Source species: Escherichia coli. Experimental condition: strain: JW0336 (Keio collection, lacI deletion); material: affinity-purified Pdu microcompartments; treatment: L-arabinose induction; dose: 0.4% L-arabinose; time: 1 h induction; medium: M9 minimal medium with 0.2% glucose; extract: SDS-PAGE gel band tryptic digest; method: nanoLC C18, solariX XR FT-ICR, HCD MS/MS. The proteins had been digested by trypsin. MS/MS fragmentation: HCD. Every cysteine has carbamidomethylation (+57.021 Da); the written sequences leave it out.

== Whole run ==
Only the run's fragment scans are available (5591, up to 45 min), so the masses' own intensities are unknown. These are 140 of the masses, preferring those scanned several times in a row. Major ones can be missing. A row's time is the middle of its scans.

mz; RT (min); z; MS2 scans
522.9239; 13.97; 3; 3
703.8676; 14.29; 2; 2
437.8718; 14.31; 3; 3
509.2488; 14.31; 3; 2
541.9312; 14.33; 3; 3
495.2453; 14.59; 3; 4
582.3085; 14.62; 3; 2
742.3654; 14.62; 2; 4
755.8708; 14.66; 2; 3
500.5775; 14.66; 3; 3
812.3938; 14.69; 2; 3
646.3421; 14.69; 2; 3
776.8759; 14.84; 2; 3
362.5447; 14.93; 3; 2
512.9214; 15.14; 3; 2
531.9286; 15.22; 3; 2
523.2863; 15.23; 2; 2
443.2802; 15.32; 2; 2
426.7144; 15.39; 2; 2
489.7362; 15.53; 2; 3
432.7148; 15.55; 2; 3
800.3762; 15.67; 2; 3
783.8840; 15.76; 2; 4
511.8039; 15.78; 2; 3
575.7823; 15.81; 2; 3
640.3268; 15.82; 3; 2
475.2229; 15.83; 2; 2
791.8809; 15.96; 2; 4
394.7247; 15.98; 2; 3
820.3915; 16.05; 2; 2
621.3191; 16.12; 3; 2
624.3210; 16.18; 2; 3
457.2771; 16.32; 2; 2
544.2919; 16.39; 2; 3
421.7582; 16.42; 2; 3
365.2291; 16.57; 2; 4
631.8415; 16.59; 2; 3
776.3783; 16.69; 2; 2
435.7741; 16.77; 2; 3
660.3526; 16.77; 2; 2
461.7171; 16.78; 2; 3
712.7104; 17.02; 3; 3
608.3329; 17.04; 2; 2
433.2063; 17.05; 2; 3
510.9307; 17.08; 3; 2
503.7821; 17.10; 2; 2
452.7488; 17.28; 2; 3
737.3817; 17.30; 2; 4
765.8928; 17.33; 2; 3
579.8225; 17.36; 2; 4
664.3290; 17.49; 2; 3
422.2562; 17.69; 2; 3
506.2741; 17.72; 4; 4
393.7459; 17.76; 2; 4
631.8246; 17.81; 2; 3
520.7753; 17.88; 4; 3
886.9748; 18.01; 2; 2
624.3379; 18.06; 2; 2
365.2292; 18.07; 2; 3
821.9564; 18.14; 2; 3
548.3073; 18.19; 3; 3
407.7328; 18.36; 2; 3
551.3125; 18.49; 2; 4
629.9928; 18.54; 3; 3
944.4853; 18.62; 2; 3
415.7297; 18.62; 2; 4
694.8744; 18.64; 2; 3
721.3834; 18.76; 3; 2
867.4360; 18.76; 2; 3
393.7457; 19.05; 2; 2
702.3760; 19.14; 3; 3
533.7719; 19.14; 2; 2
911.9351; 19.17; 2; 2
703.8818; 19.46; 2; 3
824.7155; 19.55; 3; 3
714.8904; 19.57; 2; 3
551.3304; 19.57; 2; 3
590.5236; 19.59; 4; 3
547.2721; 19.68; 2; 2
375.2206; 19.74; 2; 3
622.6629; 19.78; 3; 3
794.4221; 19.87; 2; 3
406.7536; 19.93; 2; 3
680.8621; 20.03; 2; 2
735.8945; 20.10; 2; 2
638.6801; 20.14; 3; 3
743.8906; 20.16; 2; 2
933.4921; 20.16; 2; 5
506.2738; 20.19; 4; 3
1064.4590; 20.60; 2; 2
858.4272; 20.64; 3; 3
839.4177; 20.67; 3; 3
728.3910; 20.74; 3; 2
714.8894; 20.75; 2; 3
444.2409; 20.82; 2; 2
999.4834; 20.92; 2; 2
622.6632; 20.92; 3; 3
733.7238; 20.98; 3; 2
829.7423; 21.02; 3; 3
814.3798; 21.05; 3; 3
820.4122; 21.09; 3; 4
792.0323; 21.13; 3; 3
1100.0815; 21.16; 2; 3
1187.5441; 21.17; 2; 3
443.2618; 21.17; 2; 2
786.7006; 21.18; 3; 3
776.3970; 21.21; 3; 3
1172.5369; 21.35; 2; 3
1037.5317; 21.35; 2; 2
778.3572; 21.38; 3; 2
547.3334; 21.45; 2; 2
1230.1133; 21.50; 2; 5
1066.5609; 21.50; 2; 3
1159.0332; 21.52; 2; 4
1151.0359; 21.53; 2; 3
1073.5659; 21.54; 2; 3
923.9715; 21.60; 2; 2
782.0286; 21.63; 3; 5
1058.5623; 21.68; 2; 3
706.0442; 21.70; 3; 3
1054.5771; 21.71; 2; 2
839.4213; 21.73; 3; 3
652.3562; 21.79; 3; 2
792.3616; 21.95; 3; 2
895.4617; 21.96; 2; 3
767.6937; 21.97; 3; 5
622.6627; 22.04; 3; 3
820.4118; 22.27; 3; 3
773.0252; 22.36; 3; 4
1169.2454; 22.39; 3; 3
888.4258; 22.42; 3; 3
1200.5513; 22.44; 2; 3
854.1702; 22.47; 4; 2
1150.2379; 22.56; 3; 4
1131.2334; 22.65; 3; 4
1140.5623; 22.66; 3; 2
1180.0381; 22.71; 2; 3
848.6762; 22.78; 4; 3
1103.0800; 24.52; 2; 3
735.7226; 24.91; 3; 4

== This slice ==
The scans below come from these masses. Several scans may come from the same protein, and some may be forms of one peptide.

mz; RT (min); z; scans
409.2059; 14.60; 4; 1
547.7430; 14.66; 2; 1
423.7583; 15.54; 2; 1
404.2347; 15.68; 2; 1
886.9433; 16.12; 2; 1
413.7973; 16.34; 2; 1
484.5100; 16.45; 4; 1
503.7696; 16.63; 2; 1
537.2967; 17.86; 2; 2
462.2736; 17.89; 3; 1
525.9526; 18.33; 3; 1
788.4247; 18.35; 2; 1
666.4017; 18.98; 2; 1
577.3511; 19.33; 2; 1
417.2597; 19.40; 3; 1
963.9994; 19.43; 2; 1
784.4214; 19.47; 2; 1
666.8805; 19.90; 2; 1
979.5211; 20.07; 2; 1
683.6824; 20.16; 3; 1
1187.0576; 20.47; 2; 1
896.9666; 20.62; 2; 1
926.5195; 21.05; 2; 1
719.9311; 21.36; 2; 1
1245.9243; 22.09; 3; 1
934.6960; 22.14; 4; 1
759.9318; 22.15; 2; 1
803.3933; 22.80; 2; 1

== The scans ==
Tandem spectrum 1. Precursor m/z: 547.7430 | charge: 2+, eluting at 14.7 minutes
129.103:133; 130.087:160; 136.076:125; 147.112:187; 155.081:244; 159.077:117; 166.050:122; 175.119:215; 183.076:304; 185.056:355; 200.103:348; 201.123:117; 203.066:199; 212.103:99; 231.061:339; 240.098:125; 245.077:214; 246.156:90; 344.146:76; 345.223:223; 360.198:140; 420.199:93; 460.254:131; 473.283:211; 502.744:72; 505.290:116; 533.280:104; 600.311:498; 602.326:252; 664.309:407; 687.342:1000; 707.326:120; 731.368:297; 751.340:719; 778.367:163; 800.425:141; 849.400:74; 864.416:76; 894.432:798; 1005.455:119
Peak annotations: 175.119 = y1 +R | 246.156 = y2 +A | 345.223 = y3 +V | 460.254 = y4 +D | 664.309 = y6 +GM(+15.99) | 751.340 = y7 +S | 864.416 = y8 +L | 231.061 = b2 +DD | 344.146 = b3 +L | 600.311 = y6-CH4SO | 687.342 = y7-CH4SO | 800.425 = y8-CH4SO | 203.066 = a2
Top candidate: DDLSGM(+15.99)DVAR, 99%
Source protein: Bifunctional aspartokinase/homoserine dehydrogenase 1 (thrA, P00561)

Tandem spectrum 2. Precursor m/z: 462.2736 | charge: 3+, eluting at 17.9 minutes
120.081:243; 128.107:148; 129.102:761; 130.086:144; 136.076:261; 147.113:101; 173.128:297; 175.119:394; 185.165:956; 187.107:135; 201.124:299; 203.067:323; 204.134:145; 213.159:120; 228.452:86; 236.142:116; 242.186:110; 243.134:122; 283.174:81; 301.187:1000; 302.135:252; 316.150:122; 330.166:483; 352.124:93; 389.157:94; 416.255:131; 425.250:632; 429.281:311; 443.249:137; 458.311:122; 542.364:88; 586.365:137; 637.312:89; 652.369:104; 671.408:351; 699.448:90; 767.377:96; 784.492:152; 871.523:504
Peak annotations: 147.113 = y1 +K | 204.134 = y2 +G | 301.187 = y3 +P | 429.281 = y4 +K | 542.364 = y5 +L | 671.408 = y6 +E | 784.492 = y7 +L | 871.523 = y8 +S | 213.159 = b2 +VL | 129.102 = y1-H2O | 130.086 = y1-NH3 | 187.107 = y2-NH3 | 283.174 = y3-H2O | 185.165 = a2 | 173.128 = int. LS-CO | 201.124 = int. LS | 203.067 = int. SD | 242.186 = int. LK | 243.134 = int. LE | 302.135 = int. SDV | 316.150 = int. LSD | 330.166 = int. SLE | 443.249 = int. SLEL
Top candidate: VLSDVSLELKPGK, 99%
Source protein: Zinc import ATP-binding protein ZnuC (znuC, P0A9X3)

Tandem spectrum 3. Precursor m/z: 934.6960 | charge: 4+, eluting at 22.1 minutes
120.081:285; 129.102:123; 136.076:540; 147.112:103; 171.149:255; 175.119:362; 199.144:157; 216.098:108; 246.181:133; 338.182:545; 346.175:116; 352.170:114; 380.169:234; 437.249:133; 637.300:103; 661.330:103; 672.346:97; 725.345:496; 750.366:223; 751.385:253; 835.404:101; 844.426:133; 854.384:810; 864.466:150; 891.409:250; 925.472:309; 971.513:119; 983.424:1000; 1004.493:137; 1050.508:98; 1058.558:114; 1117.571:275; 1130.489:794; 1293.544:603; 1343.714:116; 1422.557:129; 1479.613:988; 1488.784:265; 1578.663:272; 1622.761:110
Peak annotations: 175.119 = y1 +R | 338.182 = y2 +Y | 437.249 = y3 +V | 725.345 = y5 +CQ | 854.384 = y6 +E | 983.424 = y7 +E | 1130.489 = y8 +F | 1293.544 = y9 +Y | 1479.613 = y11 +GE | 1578.663 = y12 +V | 199.144 = b2 +VV | 346.175 = b3 +M(+15.99) | 971.513 = b9 | 1058.558 = b10 +S | 1343.714 = b13 +LAT | 844.426 = b16++ +SQE | 1622.761 = y28-NH3++ | 171.149 = a2 | 216.098 = int. SQ | 120.081 = imm(F) | 136.076 = imm(Y)
Top candidate: VVM(+15.99)EKPLGTSLATSQEINDQVGEYFEECQVYR, 99%
Source protein: Glucose-6-phosphate 1-dehydrogenase (zwf, P0AC53)

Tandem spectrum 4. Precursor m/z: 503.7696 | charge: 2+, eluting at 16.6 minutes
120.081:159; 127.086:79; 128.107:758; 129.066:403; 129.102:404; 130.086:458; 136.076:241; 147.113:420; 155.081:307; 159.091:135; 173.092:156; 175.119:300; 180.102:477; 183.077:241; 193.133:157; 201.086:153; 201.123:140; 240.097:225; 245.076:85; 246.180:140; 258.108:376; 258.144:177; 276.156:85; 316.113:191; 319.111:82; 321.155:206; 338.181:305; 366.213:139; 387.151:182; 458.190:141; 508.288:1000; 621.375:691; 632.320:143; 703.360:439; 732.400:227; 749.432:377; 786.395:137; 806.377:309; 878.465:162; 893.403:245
Peak annotations: 175.119 = y1 +R | 338.181 = y2 +Y | 508.288 = y4 +GI | 621.375 = y5 +L | 749.432 = y6 +Q | 878.465 = y7 +E | 129.066 = b2 +GA | 258.108 = b3 +E | 321.155 = y2-NH3 | 732.400 = y6-NH3 | 240.097 = b3-H2O | 173.092 = int. AE-CO | 183.077 = int. AE-H2O | 201.086 = int. AE | 136.076 = imm(Y)
Top candidate: GAEQLGIYR, 99%
Source protein: Zinc import ATP-binding protein ZnuC (znuC, P0A9X3)

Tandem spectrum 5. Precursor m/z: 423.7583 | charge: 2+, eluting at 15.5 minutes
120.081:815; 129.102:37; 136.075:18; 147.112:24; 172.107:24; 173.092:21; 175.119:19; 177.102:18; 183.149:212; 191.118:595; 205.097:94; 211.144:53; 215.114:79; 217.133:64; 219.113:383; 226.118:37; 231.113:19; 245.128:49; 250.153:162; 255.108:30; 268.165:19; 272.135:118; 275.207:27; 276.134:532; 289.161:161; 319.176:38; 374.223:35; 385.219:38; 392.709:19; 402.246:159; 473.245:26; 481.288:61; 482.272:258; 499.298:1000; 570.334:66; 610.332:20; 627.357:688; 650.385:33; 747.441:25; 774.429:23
Peak annotations: 147.112 = y1 +K | 275.207 = y2 +K | 650.385 = y5 +FLD | 747.441 = y6 +P | 374.223 = y6++ | 129.102 = y1-H2O | 120.081 = imm(F)
Top candidate: VPFLDKK, 95%
Source protein: Asparagine synthetase B [glutamine-hydrolyzing] (asnB, P22106)

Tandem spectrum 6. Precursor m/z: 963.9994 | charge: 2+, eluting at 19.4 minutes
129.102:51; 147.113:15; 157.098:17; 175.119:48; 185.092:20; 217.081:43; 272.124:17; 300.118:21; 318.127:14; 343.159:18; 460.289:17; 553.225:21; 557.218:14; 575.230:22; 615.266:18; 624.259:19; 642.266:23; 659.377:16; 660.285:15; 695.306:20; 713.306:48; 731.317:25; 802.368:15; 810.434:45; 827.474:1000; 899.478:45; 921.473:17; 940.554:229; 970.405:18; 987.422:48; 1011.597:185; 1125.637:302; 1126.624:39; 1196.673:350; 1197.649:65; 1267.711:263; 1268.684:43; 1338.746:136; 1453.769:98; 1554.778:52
Peak annotations: 175.119 = y1 +R | 460.289 = y4 +TLA | 659.377 = y6 +AQ | 827.474 = y8 +PA | 940.554 = y9 +I | 1011.597 = y10 +A | 1125.637 = y11 +N | 1196.673 = y12 +A | 1267.711 = y13 +A | 1338.746 = y14 +A | 1453.769 = y15 +D | 157.098 = b2 +GV | 272.124 = b3 +D | 660.285 = b7 | 731.317 = b8 +A | 802.368 = b9 +A | 987.422 = b11 +NA | 810.434 = y8-NH3 | 642.266 = b7-H2O | 713.306 = b8-H2O | 970.405 = b11-NH3 | 129.102 = a2 | 217.081 = int. DT | 300.118 = int. DTT-H2O | 318.127 = int. DTT
Top candidate: GVDTTDAAANAIPAAQTLAR, 99%
Source protein: Hydroxyethylthiazole kinase (thiM, P76423)

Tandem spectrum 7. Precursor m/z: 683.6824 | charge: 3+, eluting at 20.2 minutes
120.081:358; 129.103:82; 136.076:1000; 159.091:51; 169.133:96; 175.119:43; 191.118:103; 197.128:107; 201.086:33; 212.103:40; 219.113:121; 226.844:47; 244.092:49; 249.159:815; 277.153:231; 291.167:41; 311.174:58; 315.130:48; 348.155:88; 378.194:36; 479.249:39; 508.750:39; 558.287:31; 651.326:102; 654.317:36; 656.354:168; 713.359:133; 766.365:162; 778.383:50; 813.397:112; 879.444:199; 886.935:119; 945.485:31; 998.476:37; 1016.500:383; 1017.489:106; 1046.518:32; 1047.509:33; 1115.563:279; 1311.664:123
Peak annotations: 291.167 = y3 +GSK | 378.194 = y4 +S | 479.249 = y5 +T | 651.326 = y7 +TA | 766.365 = y8 +D | 879.444 = y9 +L | 1016.500 = y10 +H | 508.750 = y10++ | 1115.563 = y11 +V | 558.287 = y11++ | 656.354 = y13++ +PV | 713.359 = y14++ +N | 813.397 = y16++ +AE | 886.935 = y17++ +F | 277.153 = b2 +YL | 129.103 = y1-H2O | 998.476 = y10-H2O | 249.159 = a2 | 169.133 = int. PV-CO | 191.118 = int. FA-CO | 197.128 = int. PV | 201.086 = int. AE | 212.103 = int. NP | 219.113 = int. FA | 244.092 = int. EN | 315.130 = int. AEN | 348.155 = int. FAE | 120.081 = imm(F) | 136.076 = imm(Y)
Top candidate: YLFAENPVVHLDTATSGSK, 99%
Source protein: Exu regulon transcriptional regulator (exuR, P0ACL3)

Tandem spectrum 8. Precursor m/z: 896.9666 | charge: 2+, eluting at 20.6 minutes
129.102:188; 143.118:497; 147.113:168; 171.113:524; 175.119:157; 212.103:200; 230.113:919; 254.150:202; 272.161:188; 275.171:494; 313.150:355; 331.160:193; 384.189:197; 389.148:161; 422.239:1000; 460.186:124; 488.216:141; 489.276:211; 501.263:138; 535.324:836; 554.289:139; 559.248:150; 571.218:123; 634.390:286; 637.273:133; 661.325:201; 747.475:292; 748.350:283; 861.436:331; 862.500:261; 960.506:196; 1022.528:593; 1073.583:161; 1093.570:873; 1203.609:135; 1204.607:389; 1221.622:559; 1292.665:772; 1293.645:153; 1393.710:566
Peak annotations: 147.113 = y1 +K | 275.171 = y3 +GA | 422.239 = y4 +F | 535.324 = y5 +I | 634.390 = y6 +V | 747.475 = y7 +L | 862.500 = y8 +D | 1022.528 = y9 +C | 1093.570 = y10 +A | 1221.622 = y11 +Q | 1292.665 = y12 +A | 1393.710 = y13 +T | 171.113 = b2 +AV | 272.161 = b3 +T | 501.263 = b5 +QT | 129.102 = y1-H2O | 1203.609 = y11-H2O | 1204.607 = y11-NH3 | 254.150 = b3-H2O | 554.289 = b6-H2O | 143.118 = a2 | 212.103 = int. TQ-H2O | 230.113 = int. TQ | 313.150 = int. TQT-H2O | 331.160 = int. TQT | 389.148 = int. CDL | 460.186 = int. ACDL | 488.216 = int. CDLV
Top candidate: AVTQTAQACDLVIFGAK, 99%
Source protein: Glucose-6-phosphate 1-dehydrogenase (zwf, P0AC53)

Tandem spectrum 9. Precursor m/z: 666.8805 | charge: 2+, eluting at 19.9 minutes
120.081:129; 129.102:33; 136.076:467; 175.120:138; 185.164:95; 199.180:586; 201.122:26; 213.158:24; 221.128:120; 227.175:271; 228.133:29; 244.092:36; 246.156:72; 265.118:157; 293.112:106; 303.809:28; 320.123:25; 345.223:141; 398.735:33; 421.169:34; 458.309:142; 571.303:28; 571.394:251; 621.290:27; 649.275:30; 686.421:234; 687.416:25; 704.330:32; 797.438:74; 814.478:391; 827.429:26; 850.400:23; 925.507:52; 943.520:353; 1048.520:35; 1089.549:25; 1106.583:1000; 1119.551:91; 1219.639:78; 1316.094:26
Peak annotations: 175.120 = y1 +R | 246.156 = y2 +A | 345.223 = y3 +V | 458.309 = y4 +I | 571.394 = y5 +L | 686.421 = y6 +D | 814.478 = y7 +Q | 943.520 = y8 +E | 1106.583 = y9 +Y | 227.175 = b2 +II | 398.735 = y7-H2O++ | 925.507 = y8-H2O | 1089.549 = y9-NH3 | 199.180 = a2 | 185.164 = int. IV-CO | 213.158 = int. IV | 244.092 = int. QD | 265.118 = int. YE-CO | 293.112 = int. YE | 421.169 = int. YEQ | 136.076 = imm(Y)
Top candidate: IIYEQDLIVAR, 99%
Source protein: ATP-binding protein Uup (uup, P43672)

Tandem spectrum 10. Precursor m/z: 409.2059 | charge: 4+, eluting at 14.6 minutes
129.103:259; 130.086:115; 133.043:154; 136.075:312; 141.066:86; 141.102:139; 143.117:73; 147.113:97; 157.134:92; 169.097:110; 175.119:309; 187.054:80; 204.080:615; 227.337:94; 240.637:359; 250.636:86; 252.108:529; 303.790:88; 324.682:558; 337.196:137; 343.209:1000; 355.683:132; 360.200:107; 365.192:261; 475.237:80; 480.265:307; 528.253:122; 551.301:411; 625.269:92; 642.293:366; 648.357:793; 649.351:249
Peak annotations: 175.119 = y1 +R | 343.209 = y3 +PA | 480.265 = y4 +H | 240.637 = y4++ | 551.301 = y5 +A | 648.357 = y6 +P | 324.682 = y6++ | 360.200 = y7++ +A | 252.108 = b3 +GGH | 365.192 = b4 +I | 528.253 = b5 +Y | 642.293 = b6 +N | 625.269 = b6-NH3 | 337.196 = a4 | 141.102 = int. AP-CO | 169.097 = int. AP | 133.043 = imm(C(cam)) | 136.075 = imm(Y)
Top candidate: GGHIYNICAPAHPAR, 99%
Source protein: Protein YeeZ (yeeZ, P0AD13)

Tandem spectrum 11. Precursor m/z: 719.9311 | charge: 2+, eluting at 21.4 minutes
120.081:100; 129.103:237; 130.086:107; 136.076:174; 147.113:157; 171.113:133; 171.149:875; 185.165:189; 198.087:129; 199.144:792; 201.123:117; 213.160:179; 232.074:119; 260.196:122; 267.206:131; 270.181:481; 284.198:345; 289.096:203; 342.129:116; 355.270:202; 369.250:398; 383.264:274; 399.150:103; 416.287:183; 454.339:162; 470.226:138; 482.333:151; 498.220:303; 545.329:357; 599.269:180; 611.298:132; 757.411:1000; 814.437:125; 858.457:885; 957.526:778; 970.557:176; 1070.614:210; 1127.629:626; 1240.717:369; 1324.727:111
Peak annotations: 147.113 = y1 +K | 260.196 = y2 +I | 416.287 = y4 +GV | 545.329 = y5 +E | 757.411 = y7 +PD | 858.457 = y8 +T | 957.526 = y9 +V | 1070.614 = y10 +L | 1127.629 = y11 +G | 1240.717 = y12 +L | 199.144 = b2 +VV | 369.250 = b4 +LG | 482.333 = b5 +L | 129.103 = y1-H2O | 130.086 = y1-NH3 | 171.149 = a2 | 454.339 = a5 | 171.113 = int. LG | 185.165 = int. VL-CO | 201.123 = int. VT | 213.160 = int. VL | 270.181 = int. VLG | 284.198 = int. LGL | 342.129 = int. PDE | 383.264 = int. VLGL | 399.150 = int. PDEG | 498.220 = int. PDEGV
Top candidate: VVLGLVTPDEGVIK, 99%
Source protein: Zinc import ATP-binding protein ZnuC (znuC, P0A9X3)

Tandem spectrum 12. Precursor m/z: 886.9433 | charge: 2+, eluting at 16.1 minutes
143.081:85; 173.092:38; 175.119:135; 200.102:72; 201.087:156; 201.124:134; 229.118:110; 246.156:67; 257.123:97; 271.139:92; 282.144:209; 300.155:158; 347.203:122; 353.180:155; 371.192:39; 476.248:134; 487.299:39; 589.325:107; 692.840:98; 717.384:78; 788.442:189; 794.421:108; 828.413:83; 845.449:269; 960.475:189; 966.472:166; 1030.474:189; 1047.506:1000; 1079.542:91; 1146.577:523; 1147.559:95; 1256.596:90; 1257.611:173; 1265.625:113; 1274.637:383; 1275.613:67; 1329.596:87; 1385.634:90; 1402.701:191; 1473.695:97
Peak annotations: 175.119 = y1 +R | 246.156 = y2 +A | 347.203 = y3 +T | 476.248 = y4 +E | 589.325 = y5 +L | 717.384 = y6 +Q | 845.449 = y7 +Q | 960.475 = y8 +D | 1047.506 = y9 +S | 1146.577 = y10 +V | 1274.637 = y11 +Q | 1402.701 = y12 +Q | 229.118 = b2 +EV | 300.155 = b3 +A | 371.192 = b4 +A | 828.413 = y7-NH3 | 1030.474 = y9-NH3 | 1257.611 = y11-NH3 | 692.840 = y12-H2O++ | 282.144 = b3-H2O | 353.180 = b4-H2O | 201.124 = a2 | 143.081 = int. AA | 173.092 = int. TA | 200.102 = int. AQ | 257.123 = int. QQ | 271.139 = int. AAQ
Top candidate: EVAAQQVSDQQLETAR, 99%
Source protein: Asparagine synthetase B [glutamine-hydrolyzing] (asnB, P22106)

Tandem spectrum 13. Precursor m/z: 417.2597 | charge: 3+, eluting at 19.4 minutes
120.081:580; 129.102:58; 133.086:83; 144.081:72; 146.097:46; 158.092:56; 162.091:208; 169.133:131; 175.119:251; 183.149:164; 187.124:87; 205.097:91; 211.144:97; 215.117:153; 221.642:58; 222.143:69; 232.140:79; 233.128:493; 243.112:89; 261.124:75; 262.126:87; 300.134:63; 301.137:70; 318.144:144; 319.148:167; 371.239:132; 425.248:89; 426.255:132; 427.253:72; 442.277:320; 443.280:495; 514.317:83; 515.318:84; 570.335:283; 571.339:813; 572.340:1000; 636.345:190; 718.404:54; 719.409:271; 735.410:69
Peak annotations: nothing assigned
Top candidate: no confident match

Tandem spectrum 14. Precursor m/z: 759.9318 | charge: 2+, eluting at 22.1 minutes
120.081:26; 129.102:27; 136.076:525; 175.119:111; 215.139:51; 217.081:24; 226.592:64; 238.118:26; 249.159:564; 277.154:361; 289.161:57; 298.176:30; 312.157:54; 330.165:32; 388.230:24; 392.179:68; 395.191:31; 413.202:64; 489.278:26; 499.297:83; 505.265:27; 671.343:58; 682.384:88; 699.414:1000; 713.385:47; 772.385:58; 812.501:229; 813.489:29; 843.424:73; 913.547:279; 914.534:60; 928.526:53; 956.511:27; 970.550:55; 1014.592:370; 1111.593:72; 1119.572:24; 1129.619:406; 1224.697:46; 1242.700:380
Peak annotations: 175.119 = y1 +R | 289.161 = y2 +N | 388.230 = y3 +V | 489.278 = y4 +T | 699.414 = y6 +PL | 812.501 = y7 +L | 913.547 = y8 +T | 1014.592 = y9 +T | 1129.619 = y10 +D | 1242.700 = y11 +L | 277.154 = b2 +LY | 505.265 = b4 +LD | 682.384 = y6-NH3 | 1224.697 = y11-H2O | 249.159 = a2 | 215.139 = int. TL | 217.081 = int. DT | 312.157 = int. LDT-H2O | 330.165 = int. LDT | 392.179 = int. YLD | 136.076 = imm(Y)
Top candidate: LYLDTTLPLTVNR, 99%
Source protein: Zinc import ATP-binding protein ZnuC (znuC, P0A9X3)

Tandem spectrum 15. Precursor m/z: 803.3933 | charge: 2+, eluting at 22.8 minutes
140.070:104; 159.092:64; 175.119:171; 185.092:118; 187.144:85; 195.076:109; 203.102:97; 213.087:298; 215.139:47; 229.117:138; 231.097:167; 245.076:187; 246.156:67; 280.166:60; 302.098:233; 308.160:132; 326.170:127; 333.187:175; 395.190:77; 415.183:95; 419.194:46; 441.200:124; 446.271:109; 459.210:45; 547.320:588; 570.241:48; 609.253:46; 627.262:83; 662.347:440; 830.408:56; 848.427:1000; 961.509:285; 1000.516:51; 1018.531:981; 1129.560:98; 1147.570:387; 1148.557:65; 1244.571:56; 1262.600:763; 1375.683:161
Peak annotations: 175.119 = y1 +R | 246.156 = y2 +A | 333.187 = y3 +S | 446.271 = y4 +L | 547.320 = y5 +T | 662.347 = y6 +D | 848.427 = y7 +W | 961.509 = y8 +L | 1018.531 = y9 +G | 1147.570 = y10 +E | 1262.600 = y11 +D | 1375.683 = y12 +I | 231.097 = b2 +ET | 459.210 = b4 +ID | 830.408 = y7-H2O | 1000.516 = y9-H2O | 1129.560 = y10-H2O | 213.087 = b2-H2O | 326.170 = b3-H2O | 441.200 = b4-H2O | 570.241 = b5-H2O | 627.262 = b6-H2O | 203.102 = a2 | 187.144 = int. TI-CO | 215.139 = int. TI | 229.117 = int. ID | 245.076 = int. DE | 302.098 = int. DEG | 415.183 = int. IDEG | 159.092 = imm(W)
Top candidate: ETIDEGLWDTLSAR, 99%
Source protein: Glucose-6-phosphate 1-dehydrogenase (zwf, P0AC53)

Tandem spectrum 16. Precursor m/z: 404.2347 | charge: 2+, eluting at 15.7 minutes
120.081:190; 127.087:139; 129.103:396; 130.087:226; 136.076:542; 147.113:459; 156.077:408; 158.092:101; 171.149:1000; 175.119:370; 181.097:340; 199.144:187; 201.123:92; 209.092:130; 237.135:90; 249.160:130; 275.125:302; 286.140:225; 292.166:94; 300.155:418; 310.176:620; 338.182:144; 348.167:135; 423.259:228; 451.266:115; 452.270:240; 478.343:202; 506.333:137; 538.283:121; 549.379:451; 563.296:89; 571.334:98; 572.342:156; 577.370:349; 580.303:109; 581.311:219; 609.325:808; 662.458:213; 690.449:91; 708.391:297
Peak annotations: 147.113 = y1 +K | 310.176 = y2 +Y | 423.259 = y3 +L | 538.283 = y4 +D | 609.325 = y5 +A | 708.391 = y6 +V | 199.144 = b2 +VV | 129.103 = y1-H2O | 130.087 = y1-NH3 | 292.166 = y2-H2O | 171.149 = a2 | 286.140 = int. VAD | 300.155 = int. ADL | 136.076 = imm(Y)
Top candidate: VVADLYK, 99%
Source protein: Protein YdgH (ydgH, P76177)

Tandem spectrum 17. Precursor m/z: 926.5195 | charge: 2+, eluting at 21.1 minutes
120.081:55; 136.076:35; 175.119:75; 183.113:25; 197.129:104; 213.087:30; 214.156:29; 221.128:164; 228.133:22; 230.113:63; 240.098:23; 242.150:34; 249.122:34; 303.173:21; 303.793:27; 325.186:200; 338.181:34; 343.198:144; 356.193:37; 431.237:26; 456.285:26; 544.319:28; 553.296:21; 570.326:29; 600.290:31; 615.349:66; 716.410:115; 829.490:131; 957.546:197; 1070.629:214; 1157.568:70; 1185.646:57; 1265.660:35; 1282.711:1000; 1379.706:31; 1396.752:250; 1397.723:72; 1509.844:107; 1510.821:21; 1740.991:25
Peak annotations: 175.119 = y1 +R | 303.173 = y2 +Q | 431.237 = y3 +Q | 544.319 = y4 +L | 615.349 = y5 +A | 716.410 = y6 +T | 829.490 = y7 +L | 957.546 = y8 +Q | 1070.629 = y9 +I | 1185.646 = y10 +D | 1282.711 = y11 +P | 1396.752 = y12 +N | 1509.844 = y13 +L | 343.198 = b3 +LTQ | 456.285 = b4 +L | 570.326 = b5 +N | 197.129 = b2-H2O | 325.186 = b3-H2O | 553.296 = b5-NH3 | 213.087 = int. PD | 214.156 = int. QL-CO | 228.133 = int. LN | 230.113 = int. TQ | 242.150 = int. QL | 356.193 = int. QLN
Top candidate: LTQLNPDIQLTALQQR, 99%
Source protein: Sulfur carrier protein ThiS adenylyltransferase (thiF, P30138)

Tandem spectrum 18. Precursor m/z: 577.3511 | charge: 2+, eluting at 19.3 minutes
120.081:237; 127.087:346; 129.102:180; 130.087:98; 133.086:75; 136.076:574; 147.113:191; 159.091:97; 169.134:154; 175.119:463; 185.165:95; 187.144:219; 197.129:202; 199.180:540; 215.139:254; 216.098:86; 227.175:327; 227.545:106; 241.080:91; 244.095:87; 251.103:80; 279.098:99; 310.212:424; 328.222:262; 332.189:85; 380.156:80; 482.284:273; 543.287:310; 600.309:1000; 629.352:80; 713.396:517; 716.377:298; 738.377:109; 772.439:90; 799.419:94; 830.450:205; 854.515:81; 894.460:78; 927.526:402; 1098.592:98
Peak annotations: 147.113 = y1 +K | 332.189 = y4 +GAG | 543.287 = y6 +PN | 600.309 = y7 +G | 713.396 = y8 +L | 927.526 = y10 +TL | 227.175 = b2 +IL | 328.222 = b3 +T | 129.102 = y1-H2O | 130.087 = y1-NH3 | 310.212 = b3-H2O | 199.180 = a2 | 187.144 = int. LT-CO | 197.129 = int. LT-H2O | 215.139 = int. LT
Top candidate: ILTLLGPNGAGK, 99%
Source protein: Zinc import ATP-binding protein ZnuC (znuC, P0A9X3)

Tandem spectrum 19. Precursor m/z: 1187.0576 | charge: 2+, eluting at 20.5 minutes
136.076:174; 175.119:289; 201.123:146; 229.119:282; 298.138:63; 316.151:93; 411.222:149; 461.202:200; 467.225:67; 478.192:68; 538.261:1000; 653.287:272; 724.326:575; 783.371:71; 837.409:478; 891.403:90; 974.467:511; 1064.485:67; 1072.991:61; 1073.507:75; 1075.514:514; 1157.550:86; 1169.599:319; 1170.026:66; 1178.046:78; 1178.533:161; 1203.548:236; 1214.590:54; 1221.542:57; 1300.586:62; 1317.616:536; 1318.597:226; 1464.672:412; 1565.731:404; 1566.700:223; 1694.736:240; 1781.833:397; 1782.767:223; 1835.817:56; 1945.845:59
Peak annotations: 175.119 = y1 +R | 467.225 = y3 +YE | 538.261 = y4 +A | 653.287 = y5 +D | 724.326 = y6 +A | 837.409 = y7 +L | 974.467 = y8 +H | 1075.514 = y9 +T | 1317.616 = y11 +NQ | 1464.672 = y12 +F | 1565.731 = y13 +T | 783.371 = y13++ | 891.403 = y15++ +SE | 1072.991 = y18++ +LSY | 229.119 = b2 +LD | 1300.586 = y11-NH3 | 1064.485 = y18-NH3++ | 411.222 = b4-H2O | 201.123 = a2 | 1178.046 = precursor-H2O++ | 1178.533 = precursor-NH3++ | 298.138 = int. DLS-H2O | 316.151 = int. DLS | 136.076 = imm(Y)
Top candidate: LDLSYSETFNQTHLADAYER, 98%
Source protein: Glucose-6-phosphate 1-dehydrogenase (zwf, P0AC53)

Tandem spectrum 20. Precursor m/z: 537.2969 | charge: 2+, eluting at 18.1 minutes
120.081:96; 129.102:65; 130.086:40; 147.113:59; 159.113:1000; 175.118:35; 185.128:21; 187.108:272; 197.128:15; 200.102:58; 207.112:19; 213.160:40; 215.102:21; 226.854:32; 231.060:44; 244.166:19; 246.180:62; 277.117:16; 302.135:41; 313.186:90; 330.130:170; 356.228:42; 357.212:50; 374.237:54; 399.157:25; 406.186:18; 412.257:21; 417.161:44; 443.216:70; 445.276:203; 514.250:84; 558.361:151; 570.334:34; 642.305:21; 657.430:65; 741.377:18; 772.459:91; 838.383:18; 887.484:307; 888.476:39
Peak annotations: 147.113 = y1 +K | 246.180 = y2 +V | 374.237 = y3 +Q | 445.276 = y4 +A | 558.361 = y5 +I | 657.430 = y6 +V | 772.459 = y7 +D | 887.484 = y8 +D | 187.108 = b2 +SV | 302.135 = b3 +D | 417.161 = b4 +D | 129.102 = y1-H2O | 130.086 = y1-NH3 | 356.228 = y3-H2O | 357.212 = y3-NH3 | 159.113 = a2 | 185.128 = int. IA | 200.102 = int. AQ | 213.160 = int. VI | 215.102 = int. VD | 231.060 = int. DD | 313.186 = int. IAQ | 330.130 = int. VDD | 412.257 = int. VIAQ | 443.216 = int. DDVI
Top candidate: SVDDVIAQVK, 99%
Source protein: Agmatinase (speB, P60652)

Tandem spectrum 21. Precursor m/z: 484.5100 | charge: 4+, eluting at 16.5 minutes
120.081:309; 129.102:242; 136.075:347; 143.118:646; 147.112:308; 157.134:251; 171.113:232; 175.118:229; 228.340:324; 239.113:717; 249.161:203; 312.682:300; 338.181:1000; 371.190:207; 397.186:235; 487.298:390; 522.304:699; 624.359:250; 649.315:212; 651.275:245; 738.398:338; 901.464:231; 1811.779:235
Peak annotations: 175.118 = y1 +R | 487.298 = y4 +QAL | 624.359 = y5 +H | 312.682 = y5++ | 738.398 = y6 +N | 901.464 = y7 +Y | 239.113 = b2 +TH | 338.181 = b3 +V | 522.304 = b5 +LA | 649.315 = y11-NH3++ | 143.118 = int. AV-CO | 171.113 = int. AV | 136.075 = imm(Y)
Top candidate: THVLAVNGEIYNHQALR, 99%
Source protein: Asparagine synthetase B [glutamine-hydrolyzing] (asnB, P22106)

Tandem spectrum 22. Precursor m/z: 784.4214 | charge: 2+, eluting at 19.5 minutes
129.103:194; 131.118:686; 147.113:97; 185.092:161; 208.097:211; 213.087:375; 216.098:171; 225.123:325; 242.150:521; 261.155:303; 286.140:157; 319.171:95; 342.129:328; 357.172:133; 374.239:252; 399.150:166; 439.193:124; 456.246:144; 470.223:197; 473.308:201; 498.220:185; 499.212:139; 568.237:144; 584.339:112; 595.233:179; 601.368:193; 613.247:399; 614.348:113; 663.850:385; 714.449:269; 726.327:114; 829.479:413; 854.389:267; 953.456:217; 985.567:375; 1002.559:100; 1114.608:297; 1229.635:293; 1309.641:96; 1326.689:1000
Peak annotations: 147.113 = y1 +K | 261.155 = y2 +N | 374.239 = y3 +L | 473.308 = y4 +V | 601.368 = y5 +Q | 714.449 = y6 +I | 829.479 = y7 +D | 985.567 = y9 +GV | 1114.608 = y10 +E | 1229.635 = y11 +D | 1326.689 = y12 +P | 663.850 = y12++ | 242.150 = b2 +LQ | 854.389 = b8 | 129.103 = y1-H2O | 584.339 = y5-NH3 | 225.123 = b2-NH3 | 185.092 = int. PD-CO | 213.087 = int. PD | 286.140 = int. EGV | 342.129 = int. PDE | 399.150 = int. PDEG | 456.246 = int. VDIQ | 498.220 = int. PDEGV | 613.247 = int. PDEGVD
Top candidate: LQPDEGVDIQVLNK, 99%
Source protein: Glucose-6-phosphate 1-dehydrogenase (zwf, P0AC53)

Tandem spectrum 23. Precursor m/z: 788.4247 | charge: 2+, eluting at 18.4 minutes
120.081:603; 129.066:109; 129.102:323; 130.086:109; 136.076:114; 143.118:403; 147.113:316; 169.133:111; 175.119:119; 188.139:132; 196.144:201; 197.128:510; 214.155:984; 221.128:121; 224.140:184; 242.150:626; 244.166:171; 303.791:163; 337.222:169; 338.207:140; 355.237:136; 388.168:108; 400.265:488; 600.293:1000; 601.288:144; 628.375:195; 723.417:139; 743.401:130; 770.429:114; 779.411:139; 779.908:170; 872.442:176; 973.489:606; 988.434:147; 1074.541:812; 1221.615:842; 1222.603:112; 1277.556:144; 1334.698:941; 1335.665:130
Peak annotations: 147.113 = y1 +K | 244.166 = y2 +P | 400.265 = y3 +R | 628.375 = y5 +ID | 743.401 = y6 +D | 872.442 = y7 +E | 973.489 = y8 +T | 1074.541 = y9 +T | 1221.615 = y10 +F | 1334.698 = y11 +L | 242.150 = b2 +QI | 355.237 = b3 +L | 129.102 = y1-H2O | 130.086 = y1-NH3 | 224.140 = b2-H2O | 337.222 = b3-H2O | 338.207 = b3-NH3 | 214.155 = a2 | 779.411 = precursor-H2O++ | 779.908 = precursor-NH3++ | 120.081 = imm(F)
Top candidate: QILFTTEDIDRPK, 99%
Source protein: Sulfur carrier protein ThiS adenylyltransferase (thiF, P30138)

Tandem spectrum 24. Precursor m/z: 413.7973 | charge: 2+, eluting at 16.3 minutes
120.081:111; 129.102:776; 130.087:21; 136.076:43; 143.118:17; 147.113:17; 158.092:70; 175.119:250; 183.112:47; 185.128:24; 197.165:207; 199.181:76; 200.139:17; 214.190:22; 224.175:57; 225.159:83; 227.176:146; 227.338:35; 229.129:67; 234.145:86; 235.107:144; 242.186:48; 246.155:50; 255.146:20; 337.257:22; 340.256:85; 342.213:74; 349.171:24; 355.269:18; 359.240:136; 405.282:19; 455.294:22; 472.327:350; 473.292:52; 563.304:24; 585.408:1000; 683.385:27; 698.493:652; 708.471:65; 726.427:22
Peak annotations: 175.119 = y1 +R | 246.155 = y2 +A | 359.240 = y3 +L | 472.327 = y4 +I | 585.408 = y5 +L | 698.493 = y6 +L | 242.186 = b2 +KL | 355.269 = b3 +L | 158.092 = y1-NH3 | 229.129 = y2-NH3 | 342.213 = y3-NH3 | 455.294 = y4-NH3 | 224.175 = b2-H2O | 225.159 = b2-NH3 | 337.257 = b3-H2O | 214.190 = a2 | 405.282 = precursor-NH3++ | 185.128 = int. LA | 199.181 = int. LL-CO | 227.176 = int. LL
Top candidate: KLLILAR, 99%
Source protein: Bifunctional aspartokinase/homoserine dehydrogenase 1 (thrA, P00561)

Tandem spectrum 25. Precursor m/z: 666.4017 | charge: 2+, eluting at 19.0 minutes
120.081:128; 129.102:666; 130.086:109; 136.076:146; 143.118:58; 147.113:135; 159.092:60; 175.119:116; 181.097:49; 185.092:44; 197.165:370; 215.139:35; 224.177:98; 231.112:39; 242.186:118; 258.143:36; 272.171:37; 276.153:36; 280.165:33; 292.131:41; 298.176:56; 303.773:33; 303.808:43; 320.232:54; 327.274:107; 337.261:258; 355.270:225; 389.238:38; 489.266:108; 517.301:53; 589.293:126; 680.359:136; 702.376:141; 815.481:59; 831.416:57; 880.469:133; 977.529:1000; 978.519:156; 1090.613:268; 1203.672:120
Peak annotations: 147.113 = y1 +K | 276.153 = y2 +E | 389.238 = y3 +L | 517.301 = y4 +Q | 680.359 = y5 +Y | 880.469 = y7 +SL | 977.529 = y8 +P | 489.266 = y8++ | 1090.613 = y9 +L | 242.186 = b2 +KL | 355.270 = b3 +L | 129.102 = y1-H2O | 130.086 = y1-NH3 | 258.143 = y2-H2O | 224.177 = b2-H2O | 337.261 = b3-H2O | 327.274 = a3 | 185.092 = int. PS | 280.165 = int. LPS-H2O | 292.131 = int. YQ | 298.176 = int. LPS | 589.293 = int. PSLYQ | 702.376 = int. PSLYQL | 136.076 = imm(Y)
Top candidate: KLLPSLYQLEK, 99%
Source protein: Glucose-6-phosphate 1-dehydrogenase (zwf, P0AC53)

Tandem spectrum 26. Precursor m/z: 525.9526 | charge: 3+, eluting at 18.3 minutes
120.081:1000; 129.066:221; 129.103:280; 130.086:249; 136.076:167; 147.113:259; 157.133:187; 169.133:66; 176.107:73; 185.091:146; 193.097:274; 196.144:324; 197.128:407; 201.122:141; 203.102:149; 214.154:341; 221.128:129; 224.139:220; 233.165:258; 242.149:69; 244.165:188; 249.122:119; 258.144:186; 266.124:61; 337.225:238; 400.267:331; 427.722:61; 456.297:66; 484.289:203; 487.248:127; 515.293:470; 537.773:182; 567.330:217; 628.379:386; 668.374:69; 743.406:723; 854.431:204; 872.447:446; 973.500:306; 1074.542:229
The same neutral mass as scan 23, at another charge and at about the same time. The peaks in common include that scan's y1, y2, y3, y5, y6, y7, y8 and y9.
Peak annotations: 147.113 = y1 +K | 244.165 = y2 +P | 400.267 = y3 +R | 515.293 = y4 +D | 628.379 = y5 +I | 743.406 = y6 +D | 872.447 = y7 +E | 973.500 = y8 +T | 487.248 = y8++ | 1074.542 = y9 +T | 537.773 = y9++ | 242.149 = b2 +QI | 129.103 = y1-H2O | 130.086 = y1-NH3 | 854.431 = y7-H2O | 427.722 = y7-H2O++ | 224.139 = b2-H2O | 337.225 = b3-H2O | 484.289 = b4-H2O | 214.154 = a2 | 185.091 = int. TT-H2O | 203.102 = int. TT | 221.128 = int. FT-CO | 249.122 = int. FT | 120.081 = imm(F)
Top candidate: QILFTTEDIDRPK, 99%
Source protein: Sulfur carrier protein ThiS adenylyltransferase (thiF, P30138)

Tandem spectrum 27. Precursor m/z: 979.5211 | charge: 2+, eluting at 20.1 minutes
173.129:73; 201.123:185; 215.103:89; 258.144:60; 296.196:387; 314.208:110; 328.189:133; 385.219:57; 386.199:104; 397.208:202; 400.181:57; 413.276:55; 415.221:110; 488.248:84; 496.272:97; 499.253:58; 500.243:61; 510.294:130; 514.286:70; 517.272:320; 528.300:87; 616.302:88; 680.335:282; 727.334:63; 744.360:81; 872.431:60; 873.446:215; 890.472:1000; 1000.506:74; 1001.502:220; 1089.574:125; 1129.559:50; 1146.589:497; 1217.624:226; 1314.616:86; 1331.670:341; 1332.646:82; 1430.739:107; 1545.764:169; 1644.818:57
Peak annotations: 517.272 = y4 | 680.335 = y5 +Y | 890.472 = y7 +PL | 1089.574 = y9 +AQ | 1146.589 = y10 +G | 1217.624 = y11 +A | 1331.670 = y12 +N | 1430.739 = y13 +V | 1545.764 = y14 +D | 1644.818 = y15 +V | 201.123 = b2 +LS | 314.208 = b3 +I | 413.276 = b4 +V | 528.300 = b5 +D | 258.144 = y2-NH3 | 385.219 = y3-H2O | 386.199 = y3-NH3 | 500.243 = y4-NH3 | 873.446 = y7-NH3 | 1001.502 = y8-NH3 | 1129.559 = y10-NH3 | 296.196 = b3-H2O | 510.294 = b5-H2O | 173.129 = a2 | 215.103 = int. VD | 328.189 = int. IVD | 400.181 = int. DVNA | 415.221 = int. SIVD | 488.248 = int. PLYN
Top candidate: LSIVDVNAGAQPLYNQQK, 99%
Source protein: Asparagine synthetase B [glutamine-hydrolyzing] (asnB, P22106)

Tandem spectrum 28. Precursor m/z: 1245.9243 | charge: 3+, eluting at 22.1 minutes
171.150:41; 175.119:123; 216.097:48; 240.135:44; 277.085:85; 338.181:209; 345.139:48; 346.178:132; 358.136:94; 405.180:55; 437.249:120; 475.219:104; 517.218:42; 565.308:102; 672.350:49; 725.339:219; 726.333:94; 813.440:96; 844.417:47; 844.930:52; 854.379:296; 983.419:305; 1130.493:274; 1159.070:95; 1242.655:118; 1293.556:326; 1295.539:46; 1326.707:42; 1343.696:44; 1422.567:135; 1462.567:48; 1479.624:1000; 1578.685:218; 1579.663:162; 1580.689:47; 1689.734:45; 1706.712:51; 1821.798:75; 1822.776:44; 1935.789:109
Same neutral mass as scan 3, at another charge and at about the same time. The peaks in common include that scan's y3, y5, y6, y7, y8, y9, y11 and y12.
Peak annotations: 175.119 = y1 +R | 338.181 = y2 +Y | 437.249 = y3 +V | 565.308 = y4 +Q | 725.339 = y5 +C | 854.379 = y6 +E | 983.419 = y7 +E | 1130.493 = y8 +F | 1293.556 = y9 +Y | 1479.624 = y11 +GE | 1578.685 = y12 +V | 1821.798 = y14 +DQ | 1935.789 = y15 +N | 346.178 = b3 +VVM(+15.99) | 475.219 = b4 +E | 813.440 = b7 +KPL | 1242.655 = b12 | 844.417 = b16++ | 1462.567 = y11-NH3 | 1689.734 = y13-NH3 | 1326.707 = b13-NH3 | 171.150 = a2 | 216.097 = int. SQ | 277.085 = int. M(+15.99)E | 345.139 = int. SQE | 358.136 = int. NDQ | 405.180 = int. M(+15.99)EK
Top candidate: VVM(+15.99)EKPLGTSLATSQEINDQVGEYFEECQVYR, 99%
Source protein: Glucose-6-phosphate 1-dehydrogenase (zwf, P0AC53)

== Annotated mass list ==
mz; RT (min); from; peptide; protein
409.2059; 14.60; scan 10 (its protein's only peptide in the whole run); GGHIYNICAPAHPAR; yeeZ (rests on one peptide)
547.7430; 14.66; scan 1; DDLSGM(+15.99)DVAR; thrA
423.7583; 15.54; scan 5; VPFLDKK; asnB
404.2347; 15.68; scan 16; VVADLYK; ydgH
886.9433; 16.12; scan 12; EVAAQQVSDQQLETAR; asnB
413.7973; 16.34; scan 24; KLLILAR; thrA
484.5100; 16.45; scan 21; THVLAVNGEIYNHQALR; asnB
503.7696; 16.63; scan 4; GAEQLGIYR; znuC
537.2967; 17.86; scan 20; SVDDVIAQVK; speB
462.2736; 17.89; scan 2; VLSDVSLELKPGK; znuC
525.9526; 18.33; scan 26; QILFTTEDIDRPK; thiF
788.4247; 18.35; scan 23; QILFTTEDIDRPK; thiF
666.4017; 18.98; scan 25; KLLPSLYQLEK; zwf
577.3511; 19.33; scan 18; ILTLLGPNGAGK; znuC
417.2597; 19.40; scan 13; unassigned; -
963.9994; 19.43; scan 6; GVDTTDAAANAIPAAQTLAR; thiM
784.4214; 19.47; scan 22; LQPDEGVDIQVLNK; zwf
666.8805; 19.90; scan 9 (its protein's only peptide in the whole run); IIYEQDLIVAR; uup (rests on one peptide)
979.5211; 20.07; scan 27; LSIVDVNAGAQPLYNQQK; asnB
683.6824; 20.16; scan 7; YLFAENPVVHLDTATSGSK; exuR
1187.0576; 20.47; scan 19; LDLSYSETFNQTHLADAYER; zwf
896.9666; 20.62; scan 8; AVTQTAQACDLVIFGAK; zwf
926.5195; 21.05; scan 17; LTQLNPDIQLTALQQR; thiF
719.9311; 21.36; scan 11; VVLGLVTPDEGVIK; znuC
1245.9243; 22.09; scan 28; VVM(+15.99)EKPLGTSLATSQEINDQVGEYFEECQVYR; zwf
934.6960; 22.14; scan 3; VVM(+15.99)EKPLGTSLATSQEINDQVGEYFEECQVYR; zwf
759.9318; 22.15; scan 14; LYLDTTLPLTVNR; znuC
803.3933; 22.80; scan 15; ETIDEGLWDTLSAR; zwf

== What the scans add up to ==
- Scans 1 and 24: 2 peptides of Bifunctional aspartokinase/homoserine dehydrogenase 1 (thrA, P00561). These scans cover residues 672-688 of its 820 residues.
- Scans 2, 4, 11, 14 and 18: 5 peptides of Zinc import ATP-binding protein ZnuC (znuC, P0A9X3). These scans cover residues 19-43, 49-62, 76-88 and 221-229 of its 251 residues.
- Scans 3, 8, 15, 19, 22, 25 and 28: 6 peptides of Glucose-6-phosphate 1-dehydrogenase (zwf, P0AC53). These scans cover residues 2-18, 25-35, 72-85, 143-174, 376-389 and 404-423 of its 491 residues.
- Scans 5, 12, 21 and 27: 4 peptides of Asparagine synthetase B [glutamine-hydrolyzing] (asnB, P22106). These scans cover residues 51-85, 402-408 and 467-482 of its 554 residues.
- Scans 17, 23 and 26: 2 peptides of Sulfur carrier protein ThiS adenylyltransferase (thiF, P30138). These scans cover residues 71-83 and 91-106 of its 251 residues.